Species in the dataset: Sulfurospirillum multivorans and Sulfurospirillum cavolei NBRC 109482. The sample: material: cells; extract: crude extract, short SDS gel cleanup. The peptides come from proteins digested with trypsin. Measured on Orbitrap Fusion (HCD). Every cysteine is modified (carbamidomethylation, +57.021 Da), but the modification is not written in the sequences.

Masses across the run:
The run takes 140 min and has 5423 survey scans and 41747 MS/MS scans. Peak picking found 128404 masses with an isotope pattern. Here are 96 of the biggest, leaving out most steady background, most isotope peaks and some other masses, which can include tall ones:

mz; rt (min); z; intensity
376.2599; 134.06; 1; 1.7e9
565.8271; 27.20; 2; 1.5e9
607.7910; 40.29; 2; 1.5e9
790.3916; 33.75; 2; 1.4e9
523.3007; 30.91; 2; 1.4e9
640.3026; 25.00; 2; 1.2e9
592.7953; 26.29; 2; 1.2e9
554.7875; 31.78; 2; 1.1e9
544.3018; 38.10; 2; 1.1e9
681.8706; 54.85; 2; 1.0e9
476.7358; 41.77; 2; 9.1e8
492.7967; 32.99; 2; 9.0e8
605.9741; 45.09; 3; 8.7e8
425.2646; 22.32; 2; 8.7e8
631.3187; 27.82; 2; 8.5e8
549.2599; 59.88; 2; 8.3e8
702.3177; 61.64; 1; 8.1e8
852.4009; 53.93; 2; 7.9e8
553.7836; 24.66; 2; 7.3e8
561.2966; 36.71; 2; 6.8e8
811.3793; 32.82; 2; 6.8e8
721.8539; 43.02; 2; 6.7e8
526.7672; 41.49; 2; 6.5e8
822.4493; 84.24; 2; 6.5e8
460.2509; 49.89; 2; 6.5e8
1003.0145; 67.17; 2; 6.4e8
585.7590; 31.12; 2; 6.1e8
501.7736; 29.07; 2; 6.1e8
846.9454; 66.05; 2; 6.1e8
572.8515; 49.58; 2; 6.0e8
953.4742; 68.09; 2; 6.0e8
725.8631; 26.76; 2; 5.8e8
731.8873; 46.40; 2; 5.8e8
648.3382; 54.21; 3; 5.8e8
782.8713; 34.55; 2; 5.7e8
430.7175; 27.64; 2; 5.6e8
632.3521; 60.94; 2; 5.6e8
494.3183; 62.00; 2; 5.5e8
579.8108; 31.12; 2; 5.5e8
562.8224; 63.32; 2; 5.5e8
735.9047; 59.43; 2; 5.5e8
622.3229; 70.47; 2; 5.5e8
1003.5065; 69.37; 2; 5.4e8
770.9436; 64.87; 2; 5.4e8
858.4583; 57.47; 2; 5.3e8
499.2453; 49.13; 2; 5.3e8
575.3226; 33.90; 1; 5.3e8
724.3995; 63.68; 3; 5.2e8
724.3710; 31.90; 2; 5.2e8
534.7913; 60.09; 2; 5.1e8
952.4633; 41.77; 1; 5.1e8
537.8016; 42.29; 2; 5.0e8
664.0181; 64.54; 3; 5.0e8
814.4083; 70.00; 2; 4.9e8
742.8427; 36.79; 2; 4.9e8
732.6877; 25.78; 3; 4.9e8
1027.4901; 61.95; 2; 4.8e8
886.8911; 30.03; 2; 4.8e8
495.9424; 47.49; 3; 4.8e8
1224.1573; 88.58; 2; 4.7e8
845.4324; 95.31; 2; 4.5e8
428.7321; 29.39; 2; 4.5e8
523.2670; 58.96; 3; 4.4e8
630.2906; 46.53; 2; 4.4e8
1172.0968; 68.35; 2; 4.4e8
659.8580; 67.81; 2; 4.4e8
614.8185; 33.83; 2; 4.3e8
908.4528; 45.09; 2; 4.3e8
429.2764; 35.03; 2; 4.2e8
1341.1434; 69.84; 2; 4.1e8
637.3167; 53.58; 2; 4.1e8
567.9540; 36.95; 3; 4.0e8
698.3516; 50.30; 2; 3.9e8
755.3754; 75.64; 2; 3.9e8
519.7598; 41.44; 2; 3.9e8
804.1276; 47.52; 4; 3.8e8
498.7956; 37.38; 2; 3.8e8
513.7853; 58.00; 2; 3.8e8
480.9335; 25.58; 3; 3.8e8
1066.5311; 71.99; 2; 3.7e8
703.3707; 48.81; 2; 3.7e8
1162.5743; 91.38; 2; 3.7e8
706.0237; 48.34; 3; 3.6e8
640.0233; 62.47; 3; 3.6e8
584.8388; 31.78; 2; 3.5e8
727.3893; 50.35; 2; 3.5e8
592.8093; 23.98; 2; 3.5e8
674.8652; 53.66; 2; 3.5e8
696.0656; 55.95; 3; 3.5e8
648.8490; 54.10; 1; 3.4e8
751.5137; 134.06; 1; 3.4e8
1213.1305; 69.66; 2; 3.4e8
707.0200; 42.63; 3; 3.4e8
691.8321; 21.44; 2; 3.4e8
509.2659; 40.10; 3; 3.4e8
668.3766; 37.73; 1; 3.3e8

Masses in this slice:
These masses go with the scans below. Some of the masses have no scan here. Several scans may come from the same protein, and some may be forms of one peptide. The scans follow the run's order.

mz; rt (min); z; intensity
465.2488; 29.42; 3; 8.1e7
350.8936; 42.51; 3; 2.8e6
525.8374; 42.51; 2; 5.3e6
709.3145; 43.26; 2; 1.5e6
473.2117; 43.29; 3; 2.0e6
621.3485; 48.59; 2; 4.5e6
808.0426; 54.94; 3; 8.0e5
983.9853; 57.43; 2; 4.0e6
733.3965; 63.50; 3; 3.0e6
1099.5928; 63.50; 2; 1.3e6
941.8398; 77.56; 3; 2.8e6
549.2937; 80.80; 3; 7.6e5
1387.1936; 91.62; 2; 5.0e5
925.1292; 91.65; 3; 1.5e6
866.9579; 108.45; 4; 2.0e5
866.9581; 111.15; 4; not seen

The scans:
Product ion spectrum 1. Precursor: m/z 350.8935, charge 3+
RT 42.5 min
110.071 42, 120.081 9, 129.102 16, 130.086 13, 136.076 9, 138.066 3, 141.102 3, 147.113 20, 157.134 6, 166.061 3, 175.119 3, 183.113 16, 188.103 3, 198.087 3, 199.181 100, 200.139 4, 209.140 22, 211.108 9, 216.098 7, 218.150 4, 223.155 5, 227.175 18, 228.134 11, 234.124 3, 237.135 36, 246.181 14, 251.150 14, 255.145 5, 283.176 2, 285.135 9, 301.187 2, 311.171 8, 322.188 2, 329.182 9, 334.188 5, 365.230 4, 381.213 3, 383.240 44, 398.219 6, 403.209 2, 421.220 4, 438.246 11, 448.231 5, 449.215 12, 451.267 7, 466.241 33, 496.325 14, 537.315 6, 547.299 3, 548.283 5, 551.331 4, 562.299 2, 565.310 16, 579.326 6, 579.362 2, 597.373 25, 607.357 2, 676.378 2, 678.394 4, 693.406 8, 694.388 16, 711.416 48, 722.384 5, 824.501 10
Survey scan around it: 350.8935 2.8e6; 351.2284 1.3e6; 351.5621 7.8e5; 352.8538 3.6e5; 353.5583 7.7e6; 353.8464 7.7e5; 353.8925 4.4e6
Peak assignments:
- 147.113: y1 +K
- 246.181: y2 +V
- 383.240: y3 +H
- 496.325: y4 +L
- 597.373: y5 +T
- 711.416: y6 +N
- 824.501: y7 +L
- 227.175: b2 +LL
- 129.102: y1-H2O
- 130.086: y1-NH3
- 365.230: y3-H2O
- 579.362: y5-H2O
- 693.406: y6-H2O
- 694.388: y6-NH3
- 199.181: a2
- 188.103: int. NT-CO
- 198.087: int. NT-H2O
- 200.139: int. LN-CO
- 209.140: int. HV-CO
- 216.098: int. NT
- 223.155: int. LH-CO
- 228.134: int. LN
- 237.135: int. HV
- 251.150: int. LH
- 311.171: int. LNT-H2O
- 329.182: int. LNT
- 451.267: int. TLHV
- 466.241: int. NTLH
- 110.071: immonium H
Top candidate: LLLNTLHVK - near certain

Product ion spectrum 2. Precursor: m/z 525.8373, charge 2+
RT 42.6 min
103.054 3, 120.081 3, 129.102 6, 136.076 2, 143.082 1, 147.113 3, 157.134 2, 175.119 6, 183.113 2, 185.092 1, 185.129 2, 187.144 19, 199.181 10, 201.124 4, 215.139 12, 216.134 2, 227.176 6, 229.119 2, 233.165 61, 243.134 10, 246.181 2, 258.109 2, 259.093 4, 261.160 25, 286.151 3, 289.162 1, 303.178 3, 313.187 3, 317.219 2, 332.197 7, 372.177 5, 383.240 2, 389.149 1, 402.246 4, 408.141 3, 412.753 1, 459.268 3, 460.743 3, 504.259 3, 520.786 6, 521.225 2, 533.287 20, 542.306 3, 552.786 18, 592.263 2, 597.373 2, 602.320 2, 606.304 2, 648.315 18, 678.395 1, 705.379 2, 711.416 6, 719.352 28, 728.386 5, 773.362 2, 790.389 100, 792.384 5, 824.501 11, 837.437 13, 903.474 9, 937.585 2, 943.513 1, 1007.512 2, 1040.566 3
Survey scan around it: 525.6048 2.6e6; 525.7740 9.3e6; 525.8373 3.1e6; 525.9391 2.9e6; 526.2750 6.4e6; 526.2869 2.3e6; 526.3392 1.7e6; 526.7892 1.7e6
Same neutral mass as scan 1, at another charge and at about the same time. The peaks in common include that scan's b2, y1, y2, y3, y5, y6 and y7.
Peak assignments:
- 147.113: y1 +K
- 246.181: y2 +V
- 383.240: y3 +H
- 597.373: y5 +TL
- 711.416: y6 +N
- 824.501: y7 +L
- 412.753: y7++
- 937.585: y8 +L
- 227.176: b2 +LL
- 129.102: y1-H2O
- 199.181: a2
Top candidate: LLLNTLHVK - very likely
Another precursor seems to contribute: FLAADMVQR, charge 2, m/z 525.77; its peaks: y1 175.119, b2 261.160, y2 303.178, b3 332.197, y3 402.246, y4 533.287, y5 648.315, y6 719.352, y7 790.389, y8 903.474

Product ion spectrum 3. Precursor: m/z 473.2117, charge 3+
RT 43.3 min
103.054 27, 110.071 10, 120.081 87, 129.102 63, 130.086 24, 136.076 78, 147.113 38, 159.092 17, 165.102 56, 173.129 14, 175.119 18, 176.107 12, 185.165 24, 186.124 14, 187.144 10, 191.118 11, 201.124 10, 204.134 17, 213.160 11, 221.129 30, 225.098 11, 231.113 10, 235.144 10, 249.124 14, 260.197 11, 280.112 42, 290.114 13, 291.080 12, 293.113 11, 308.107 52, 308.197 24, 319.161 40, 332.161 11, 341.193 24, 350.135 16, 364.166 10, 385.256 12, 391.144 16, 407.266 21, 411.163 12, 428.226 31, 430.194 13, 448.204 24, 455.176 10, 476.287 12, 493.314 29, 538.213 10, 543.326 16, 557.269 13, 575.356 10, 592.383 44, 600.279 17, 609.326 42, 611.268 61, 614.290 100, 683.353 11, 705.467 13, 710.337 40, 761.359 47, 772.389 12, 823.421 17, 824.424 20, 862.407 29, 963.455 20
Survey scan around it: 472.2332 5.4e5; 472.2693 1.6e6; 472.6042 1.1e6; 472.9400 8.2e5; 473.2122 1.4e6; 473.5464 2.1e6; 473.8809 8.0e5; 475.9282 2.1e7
Peak assignments:
- 147.113: y1 +K
- 204.134: y2 +G
- 341.193: y3 +H
- 428.226: y4 +S
- 557.269: y5 +E
- 614.290: y6 +G
- 761.359: y7 +F
- 862.407: y8 +T
- 963.455: y9 +T
- 308.107: b2 +FC
- 455.176: b3 +F
- 129.102: y1-H2O
- 130.086: y1-NH3
- 186.124: y2-H2O
- 538.213: b4-H2O
- 280.112: a2
- 411.163: int. GESH
- 110.071: immonium H
- 120.081: immonium F
Top candidate: FCFTTFGESHGK - near certain

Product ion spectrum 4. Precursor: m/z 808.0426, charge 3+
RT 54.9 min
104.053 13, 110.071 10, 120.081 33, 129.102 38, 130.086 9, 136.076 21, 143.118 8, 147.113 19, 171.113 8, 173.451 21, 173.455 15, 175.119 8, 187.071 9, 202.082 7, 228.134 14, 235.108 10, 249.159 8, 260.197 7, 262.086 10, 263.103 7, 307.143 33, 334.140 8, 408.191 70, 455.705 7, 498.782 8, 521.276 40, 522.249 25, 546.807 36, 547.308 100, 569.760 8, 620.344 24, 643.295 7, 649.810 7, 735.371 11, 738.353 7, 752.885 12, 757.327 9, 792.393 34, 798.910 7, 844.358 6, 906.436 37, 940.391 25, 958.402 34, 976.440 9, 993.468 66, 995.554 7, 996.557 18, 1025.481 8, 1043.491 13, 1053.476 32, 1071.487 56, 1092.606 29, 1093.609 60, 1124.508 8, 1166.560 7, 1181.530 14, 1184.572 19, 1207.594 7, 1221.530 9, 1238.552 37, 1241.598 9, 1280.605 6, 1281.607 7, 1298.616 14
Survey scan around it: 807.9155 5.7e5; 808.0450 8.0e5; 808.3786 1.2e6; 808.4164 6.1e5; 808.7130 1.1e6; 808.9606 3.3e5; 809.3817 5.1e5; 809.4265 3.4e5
Peak assignments:
- 147.113: y1 +K
- 307.143: y2 +C
- 408.191: y3 +T
- 521.276: y4 +I
- 620.344: y5 +V
- 735.371: y6 +D
- 792.393: y7 +G
- 906.436: y8 +N
- 993.468: y9 +S
- 1124.508: y10 +M
- 1181.530: y11 +G
- 1238.552: y12 +G
- 187.071: b2 +EG
- 334.140: b3 +F
- 757.327: b7
- 844.358: b8 +S
- 958.402: b10 +GG
- 1071.487: b11 +I
- 1184.572: b12 +L
- 1241.598: b13 +G
- 1298.616: b14 +G
- 649.810: b14++
- 129.102: y1-H2O
- 130.086: y1-NH3
- 976.440: y9-NH3
- 1221.530: y12-NH3
- 940.391: b10-H2O
- 1053.476: b11-H2O
- 1166.560: b12-H2O
- 1280.605: b14-H2O
- 1043.491: a11
- 143.118: int. GI-CO
- 171.113: int. GI
- 202.082: int. SN
- 228.134: int. GGI
- 262.086: int. TC
- 104.053: immonium M
- 110.071: immonium H
- 120.081: immonium F
- 1281.607: b14-H2O isotope
Top candidate: EGFATNHSGGILGGMSNGDVITCK - near certain

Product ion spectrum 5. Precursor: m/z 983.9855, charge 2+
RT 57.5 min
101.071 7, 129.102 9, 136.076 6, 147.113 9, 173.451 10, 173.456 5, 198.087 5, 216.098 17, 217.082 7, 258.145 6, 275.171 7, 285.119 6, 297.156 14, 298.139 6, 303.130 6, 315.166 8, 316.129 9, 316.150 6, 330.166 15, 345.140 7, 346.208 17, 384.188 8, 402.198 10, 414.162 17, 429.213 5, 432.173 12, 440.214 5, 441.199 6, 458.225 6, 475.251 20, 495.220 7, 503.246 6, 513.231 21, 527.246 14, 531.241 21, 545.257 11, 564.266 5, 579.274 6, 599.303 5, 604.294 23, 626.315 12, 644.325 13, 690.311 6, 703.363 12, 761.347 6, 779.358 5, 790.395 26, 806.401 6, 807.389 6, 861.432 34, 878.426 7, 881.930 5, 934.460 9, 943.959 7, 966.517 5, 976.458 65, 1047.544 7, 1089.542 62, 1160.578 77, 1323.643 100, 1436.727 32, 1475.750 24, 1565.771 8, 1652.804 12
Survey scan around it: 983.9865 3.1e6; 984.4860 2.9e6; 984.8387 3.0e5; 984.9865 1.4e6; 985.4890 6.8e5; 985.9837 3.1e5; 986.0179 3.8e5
Peak assignments:
- 147.113: y1 +K
- 275.171: y2 +Q
- 346.208: y3 +A
- 475.251: y4 +E
- 604.294: y5 +E
- 703.363: y6 +V
- 790.395: y7 +S
- 861.432: y8 +A
- 976.458: y9 +D
- 1089.542: y10 +L
- 1160.578: y11 +A
- 1323.643: y12 +Y
- 1436.727: y13 +I
- 1565.771: y14 +E
- 1652.804: y15 +S
- 315.166: b3 +VSQ
- 402.198: b4 +S
- 531.241: b5 +E
- 644.325: b6 +I
- 807.389: b7 +Y
- 878.426: b8 +A
- 129.102: y1-H2O
- 258.145: y2-NH3
- 458.225: y4-NH3
- 881.930: y16-H2O++
- 297.156: b3-H2O
- 298.139: b3-NH3
- 384.188: b4-H2O
- 513.231: b5-H2O
- 626.315: b6-H2O
- 503.246: a5
- 198.087: int. SQ-H2O
- 216.098: int. SQ
- 217.082: int. SE
- 285.119: int. SQS-H2O
- 303.130: int. SQS
- 316.150: int. SVE
- 330.166: int. SEI
- 345.140: int. QSE
- 432.173: int. SQSE
- 101.071: immonium Q
- 136.076: immonium Y
Top candidate: VSQSEIYALDASVEEAQK - near certain

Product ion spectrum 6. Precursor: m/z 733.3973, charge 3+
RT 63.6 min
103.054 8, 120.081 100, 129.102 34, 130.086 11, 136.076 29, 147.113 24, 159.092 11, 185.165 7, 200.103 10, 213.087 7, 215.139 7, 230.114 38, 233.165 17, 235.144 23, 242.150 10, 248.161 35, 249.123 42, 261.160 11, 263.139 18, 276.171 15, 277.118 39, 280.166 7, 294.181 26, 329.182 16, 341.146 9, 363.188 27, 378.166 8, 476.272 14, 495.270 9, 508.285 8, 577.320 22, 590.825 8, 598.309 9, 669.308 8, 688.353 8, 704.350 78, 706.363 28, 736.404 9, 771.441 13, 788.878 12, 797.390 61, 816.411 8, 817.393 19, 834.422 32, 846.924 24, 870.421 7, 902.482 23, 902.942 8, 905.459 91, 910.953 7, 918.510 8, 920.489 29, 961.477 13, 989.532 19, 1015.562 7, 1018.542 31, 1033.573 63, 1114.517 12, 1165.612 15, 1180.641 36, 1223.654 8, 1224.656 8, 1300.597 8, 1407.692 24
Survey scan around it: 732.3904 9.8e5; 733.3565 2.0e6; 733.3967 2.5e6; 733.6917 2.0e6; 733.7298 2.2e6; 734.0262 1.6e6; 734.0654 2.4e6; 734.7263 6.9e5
Peak assignments:
- 147.113: y1 +K
- 248.161: y2 +T
- 363.188: y3 +D
- 476.272: y4 +I
- 577.320: y5 +T
- 706.363: y6 +E
- 834.422: y7 +Q
- 905.459: y8 +A
- 1018.542: y9 +I
- 1165.612: y10 +F
- 263.139: b2 +VY
- 736.404: b6
- 920.489: b8 +PS
- 1033.573: b9 +I
- 1180.641: b10 +F
- 590.825: b10++
- 918.510: b16++
- 129.102: y1-H2O
- 130.086: y1-NH3
- 688.353: y6-H2O
- 816.411: y7-H2O
- 817.393: y7-NH3
- 902.482: b8-H2O
- 1015.562: b9-H2O
- 508.285: b9-H2O++
- 235.144: a2
- 200.103: int. AQ
- 215.139: int. TI
- 233.165: int. IF-CO
- 261.160: int. IF
- 276.171: int. FK
- 120.081: immonium F
- 136.076: immonium Y
Top candidate: VYFKPTPSIFIAQETIDTK - near certain

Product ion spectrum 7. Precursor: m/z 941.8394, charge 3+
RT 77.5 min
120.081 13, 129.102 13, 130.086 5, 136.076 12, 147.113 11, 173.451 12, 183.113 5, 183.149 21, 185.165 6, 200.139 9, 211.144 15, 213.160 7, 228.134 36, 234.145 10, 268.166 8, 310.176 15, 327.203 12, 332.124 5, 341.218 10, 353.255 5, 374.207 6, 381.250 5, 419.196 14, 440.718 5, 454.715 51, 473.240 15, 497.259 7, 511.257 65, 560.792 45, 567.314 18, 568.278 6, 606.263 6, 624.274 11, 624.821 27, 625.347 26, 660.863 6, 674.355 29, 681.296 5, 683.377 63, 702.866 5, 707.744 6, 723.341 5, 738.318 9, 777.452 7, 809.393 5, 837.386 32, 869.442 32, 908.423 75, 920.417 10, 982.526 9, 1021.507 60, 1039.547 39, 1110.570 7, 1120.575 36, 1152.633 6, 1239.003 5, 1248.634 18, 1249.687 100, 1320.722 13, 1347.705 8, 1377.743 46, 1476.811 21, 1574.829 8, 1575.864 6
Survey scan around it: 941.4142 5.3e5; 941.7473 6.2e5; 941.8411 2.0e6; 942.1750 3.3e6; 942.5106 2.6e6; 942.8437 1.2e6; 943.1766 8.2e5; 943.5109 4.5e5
Peak assignments:
- 147.113: y1 +K
- 310.176: y2 +Y
- 473.240: y3 +Y
- 683.377: y5 +PI
- 869.442: y7 +GE
- 982.526: y8 +L
- 1039.547: y9 +G
- 1152.633: y10 +I
- 1249.687: y11 +P
- 625.347: y11++
- 1320.722: y12 +A
- 660.863: y12++
- 1377.743: y13 +G
- 1476.811: y14 +V
- 624.274: b6
- 681.296: b7 +G
- 738.318: b8 +G
- 837.386: b9 +V
- 419.196: b9++
- 908.423: b10 +A
- 454.715: b10++
- 1021.507: b11 +L
- 511.257: b11++
- 1120.575: b12 +V
- 560.792: b12++
- 1248.634: b13 +Q
- 624.821: b13++
- 1347.705: b14 +V
- 674.355: b14++
- 1574.829: b17 +VGA
- 129.102: y1-H2O
- 130.086: y1-NH3
- 606.263: b6-H2O
- 809.393: a9
- 183.149: int. PI-CO
- 185.165: int. LV-CO
- 200.139: int. VQ-CO
- 211.144: int. PI
- 213.160: int. LV
- 228.134: int. VQ
- 268.166: int. PIG
- 327.203: int. VQV
- 341.218: int. LVQ
- 374.207: int. PIY
- 381.250: int. PIGL
- 567.314: int. PIGLGE
- 136.076: immonium Y
Top candidate: NAHDSVGGVALVQVVGAPIGLGEPIYYK - near certain

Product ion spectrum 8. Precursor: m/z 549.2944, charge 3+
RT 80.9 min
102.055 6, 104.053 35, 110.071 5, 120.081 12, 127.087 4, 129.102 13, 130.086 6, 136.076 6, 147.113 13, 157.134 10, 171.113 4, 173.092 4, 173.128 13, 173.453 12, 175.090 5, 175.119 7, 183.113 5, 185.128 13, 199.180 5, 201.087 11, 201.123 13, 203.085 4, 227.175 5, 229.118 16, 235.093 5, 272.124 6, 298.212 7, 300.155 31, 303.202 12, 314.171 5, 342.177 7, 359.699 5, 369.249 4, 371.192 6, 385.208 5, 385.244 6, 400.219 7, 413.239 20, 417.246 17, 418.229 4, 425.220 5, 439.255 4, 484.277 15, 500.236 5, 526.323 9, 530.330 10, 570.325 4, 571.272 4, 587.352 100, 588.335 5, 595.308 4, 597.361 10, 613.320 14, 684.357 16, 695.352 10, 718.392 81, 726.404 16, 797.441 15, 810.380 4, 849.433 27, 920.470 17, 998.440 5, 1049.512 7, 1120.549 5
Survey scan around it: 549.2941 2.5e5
Peak assignments:
- 147.113: y1 +K
- 303.202: y3 +GV
- 417.246: y4 +N
- 530.330: y5 +I
- 587.352: y6 +G
- 718.392: y7 +M
- 359.699: y7++
- 849.433: y8 +M
- 425.220: y8++
- 920.470: y9 +A
- 1049.512: y10 +E
- 1120.549: y11 +A
- 229.118: b2 +LD
- 300.155: b3 +A
- 413.239: b4 +L
- 526.323: b5 +L
- 597.361: b6 +A
- 726.404: b7 +E
- 797.441: b8 +A
- 129.102: y1-H2O
- 130.086: y1-NH3
- 400.219: y4-NH3
- 570.325: y6-NH3
- 201.123: a2
- 385.244: a4
- 157.134: int. AL-CO
- 171.113: int. GI
- 173.092: int. AE-CO
- 175.090: int. AM-CO
- 185.128: int. AL
- 199.180: int. LL-CO
- 201.087: int. AE
- 203.085: int. AM
- 227.175: int. LL
- 272.124: int. AEA
- 298.212: int. ALL
- 314.171: int. LAE
- 342.177: int. GING
- 369.249: int. ALLA
- 385.208: int. LAEA
- 102.055: immonium E
- 104.053: immonium M
Top candidate: LDALLAEAMMGINGVK - near certain

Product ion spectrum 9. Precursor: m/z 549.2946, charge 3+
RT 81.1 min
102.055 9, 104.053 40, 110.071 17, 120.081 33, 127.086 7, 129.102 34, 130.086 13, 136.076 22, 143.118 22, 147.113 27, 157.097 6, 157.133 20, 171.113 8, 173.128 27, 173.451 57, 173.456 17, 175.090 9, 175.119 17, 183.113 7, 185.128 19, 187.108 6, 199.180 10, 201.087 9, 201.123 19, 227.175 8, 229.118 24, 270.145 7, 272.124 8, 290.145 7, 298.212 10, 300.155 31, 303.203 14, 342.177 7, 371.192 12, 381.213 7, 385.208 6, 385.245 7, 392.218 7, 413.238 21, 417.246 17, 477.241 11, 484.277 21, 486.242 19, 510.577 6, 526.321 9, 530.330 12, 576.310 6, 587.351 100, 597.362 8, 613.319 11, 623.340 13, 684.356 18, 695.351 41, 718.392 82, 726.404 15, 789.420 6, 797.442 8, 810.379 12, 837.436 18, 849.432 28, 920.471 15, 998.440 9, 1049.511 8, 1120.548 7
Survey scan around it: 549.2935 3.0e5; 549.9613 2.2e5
The same precursor as scan 8 and at about the same time. Recurring here: scan 8's y4, y5, y6, y7, y8, y9, y10 and y11.
Peak assignments:
- 147.113: y1 +K
- 303.203: y3 +GV
- 417.246: y4 +N
- 530.330: y5 +I
- 587.351: y6 +G
- 718.392: y7 +M
- 849.432: y8 +M
- 920.471: y9 +A
- 1049.511: y10 +E
- 1120.548: y11 +A
- 229.118: b2 +LD
- 300.155: b3 +A
- 413.238: b4 +L
- 526.321: b5 +L
- 597.362: b6 +A
- 726.404: b7 +E
- 797.442: b8 +A
- 129.102: y1-H2O
- 130.086: y1-NH3
- 201.123: a2
- 385.245: a4
- 143.118: int. GI-CO
- 157.097: int. GV
- 157.133: int. AL-CO
- 171.113: int. GI
- 185.128: int. AL
- 199.180: int. LL-CO
- 201.087: int. AE
- 227.175: int. LL
- 272.124: int. AEA
- 298.212: int. ALL
- 342.177: int. GING
- 385.208: int. LAEA
- 102.055: immonium E
- 104.053: immonium M
Top candidate: LDALLAEAMMGINGVK - near certain

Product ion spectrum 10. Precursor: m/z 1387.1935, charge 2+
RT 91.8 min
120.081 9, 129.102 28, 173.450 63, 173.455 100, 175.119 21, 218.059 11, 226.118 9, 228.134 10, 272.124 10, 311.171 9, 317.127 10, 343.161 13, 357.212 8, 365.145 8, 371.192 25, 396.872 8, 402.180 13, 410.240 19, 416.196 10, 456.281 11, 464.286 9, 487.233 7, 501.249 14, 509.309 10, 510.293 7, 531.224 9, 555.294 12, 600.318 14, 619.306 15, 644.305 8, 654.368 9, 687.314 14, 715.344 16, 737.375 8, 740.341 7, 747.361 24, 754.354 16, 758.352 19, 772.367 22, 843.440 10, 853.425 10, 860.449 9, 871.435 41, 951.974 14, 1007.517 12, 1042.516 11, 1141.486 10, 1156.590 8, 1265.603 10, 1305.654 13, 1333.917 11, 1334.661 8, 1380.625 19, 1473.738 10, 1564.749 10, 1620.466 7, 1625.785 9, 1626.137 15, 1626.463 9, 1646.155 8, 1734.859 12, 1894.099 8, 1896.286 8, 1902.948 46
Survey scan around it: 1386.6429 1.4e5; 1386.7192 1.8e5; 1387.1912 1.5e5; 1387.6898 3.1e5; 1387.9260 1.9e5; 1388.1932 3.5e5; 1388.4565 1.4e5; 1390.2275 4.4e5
Peak assignments:
- 175.119: y1 +R
- 619.306: y5
- 747.361: y6 +Q
- 860.449: y7 +I
- 1007.517: y8 +F
- 1265.603: y10 +EE
- 1380.625: y11 +D
- 1564.749: y13 +AI
- 1734.859: y15 +GL
- 1902.948: y17 +PA
- 951.974: y17++
- 402.180: b4
- 501.249: b5 +V
- 600.318: b6 +V
- 715.344: b7 +D
- 772.367: b8 +G
- 871.435: b9 +V
- 754.354: b8-H2O
- 853.425: b9-H2O
- 843.440: a9
- 226.118: int. PAG
- 272.124: int. VDG
- 317.127: int. GCV
- 371.192: int. VVDG
- 410.240: int. PAGLA
- 416.196: int. GCVV
- 120.081: immonium F
Top candidate: AIGCVVDGVPAGLAIDEEFIQSELDR - near certain

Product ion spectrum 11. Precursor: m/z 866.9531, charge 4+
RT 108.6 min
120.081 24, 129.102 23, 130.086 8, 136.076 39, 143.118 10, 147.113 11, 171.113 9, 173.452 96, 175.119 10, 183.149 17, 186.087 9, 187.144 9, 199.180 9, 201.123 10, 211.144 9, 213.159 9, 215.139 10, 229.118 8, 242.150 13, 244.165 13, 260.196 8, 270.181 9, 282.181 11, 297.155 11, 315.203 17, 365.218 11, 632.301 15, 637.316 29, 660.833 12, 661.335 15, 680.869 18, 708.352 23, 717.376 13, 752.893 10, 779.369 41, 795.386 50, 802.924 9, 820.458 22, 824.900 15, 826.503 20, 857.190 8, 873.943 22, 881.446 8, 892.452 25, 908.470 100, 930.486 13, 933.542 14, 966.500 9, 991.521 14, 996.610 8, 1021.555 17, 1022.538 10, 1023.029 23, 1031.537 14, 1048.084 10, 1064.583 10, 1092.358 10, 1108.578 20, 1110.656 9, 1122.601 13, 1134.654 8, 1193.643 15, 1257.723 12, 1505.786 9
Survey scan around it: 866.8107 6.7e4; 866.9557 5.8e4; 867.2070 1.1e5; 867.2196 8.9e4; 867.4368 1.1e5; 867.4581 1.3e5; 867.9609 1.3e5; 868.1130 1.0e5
Peak assignments:
- 147.113: y1 +K
- 632.301: y5
- 779.369: y6 +F
- 892.452: y7 +I
- 991.521: y8 +V
- 752.893: y13++
- 1031.537: b20++
- 129.102: y1-H2O
- 130.086: y1-NH3
- 297.155: b3-H2O
- 1022.538: b20-H2O++
- 1023.029: b20-NH3++
- 120.081: immonium F
Top candidate: KEGDKIEILSGVFEGLSTGTPIAMVIFNENQK - toss-up

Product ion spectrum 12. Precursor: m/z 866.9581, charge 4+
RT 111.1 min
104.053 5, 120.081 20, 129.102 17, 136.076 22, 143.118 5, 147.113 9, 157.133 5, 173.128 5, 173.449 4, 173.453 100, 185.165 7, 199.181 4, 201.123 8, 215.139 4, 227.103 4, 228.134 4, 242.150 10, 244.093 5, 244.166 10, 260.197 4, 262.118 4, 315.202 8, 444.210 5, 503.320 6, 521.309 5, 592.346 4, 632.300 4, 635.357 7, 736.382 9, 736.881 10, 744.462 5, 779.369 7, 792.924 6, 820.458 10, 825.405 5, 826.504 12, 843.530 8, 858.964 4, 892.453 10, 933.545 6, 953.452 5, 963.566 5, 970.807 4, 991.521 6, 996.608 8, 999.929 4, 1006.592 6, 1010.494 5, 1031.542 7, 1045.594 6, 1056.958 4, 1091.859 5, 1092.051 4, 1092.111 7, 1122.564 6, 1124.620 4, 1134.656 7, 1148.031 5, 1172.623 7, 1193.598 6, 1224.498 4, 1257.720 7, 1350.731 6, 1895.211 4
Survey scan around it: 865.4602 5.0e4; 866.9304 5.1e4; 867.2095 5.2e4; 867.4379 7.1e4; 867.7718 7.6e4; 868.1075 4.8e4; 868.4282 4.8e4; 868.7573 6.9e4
Peak assignments:
- 147.113: y1 +K
- 632.300: y5
- 779.369: y6 +F
- 892.453: y7 +I
- 991.521: y8 +V
- 1122.564: y9 +M
- 1193.598: y10 +A
- 635.357: b12++
- 1031.542: b20++
- 129.102: y1-H2O
- 792.924: b15-H2O++
- 104.053: immonium M
- 120.081: immonium F
Top candidate: KEGDKIEILSGVFEGLSTGTPIAMVIFNENQK - very likely

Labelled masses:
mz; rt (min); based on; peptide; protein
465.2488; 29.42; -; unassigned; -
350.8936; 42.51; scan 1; LLLNTLHVK; aroC
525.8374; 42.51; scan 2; LLLNTLHVK; aroC
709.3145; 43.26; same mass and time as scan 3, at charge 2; FCFTTFGESHGK; aroC
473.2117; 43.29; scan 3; FCFTTFGESHGK; aroC
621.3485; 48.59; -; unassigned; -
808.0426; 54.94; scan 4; EGFATNHSGGILGGMSNGDVITCK; aroC
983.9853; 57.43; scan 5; VSQSEIYALDASVEEAQK; aroC
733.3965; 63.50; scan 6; VYFKPTPSIFIAQETIDTK; aroC
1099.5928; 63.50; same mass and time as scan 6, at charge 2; VYFKPTPSIFIAQETIDTK; aroC
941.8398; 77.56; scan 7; NAHDSVGGVALVQVVGAPIGLGEPIYYK; aroC
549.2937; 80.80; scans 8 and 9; LDALLAEAMMGINGVK; aroC
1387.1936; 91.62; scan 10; AIGCVVDGVPAGLAIDEEFIQSELDR; aroC
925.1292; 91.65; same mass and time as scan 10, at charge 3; AIGCVVDGVPAGLAIDEEFIQSELDR; aroC
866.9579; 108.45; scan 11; KEGDKIEILSGVFEGLSTGTPIAMVIFNENQK (uncertain); aroC, if the peptide is right
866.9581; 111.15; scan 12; KEGDKIEILSGVFEGLSTGTPIAMVIFNENQK; aroC

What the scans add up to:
- Scans 1, 2, 3, 4, 5, 6, 7, 8, 9, 10 and 12: 9 peptides of Chorismate synthase (aroC, A0AA86E0H7). These scans cover residues 8-45, 58-89, 141-149, 170-187, 195-238 and 263-305 of its 357 residues. Scan 11 may belong here too.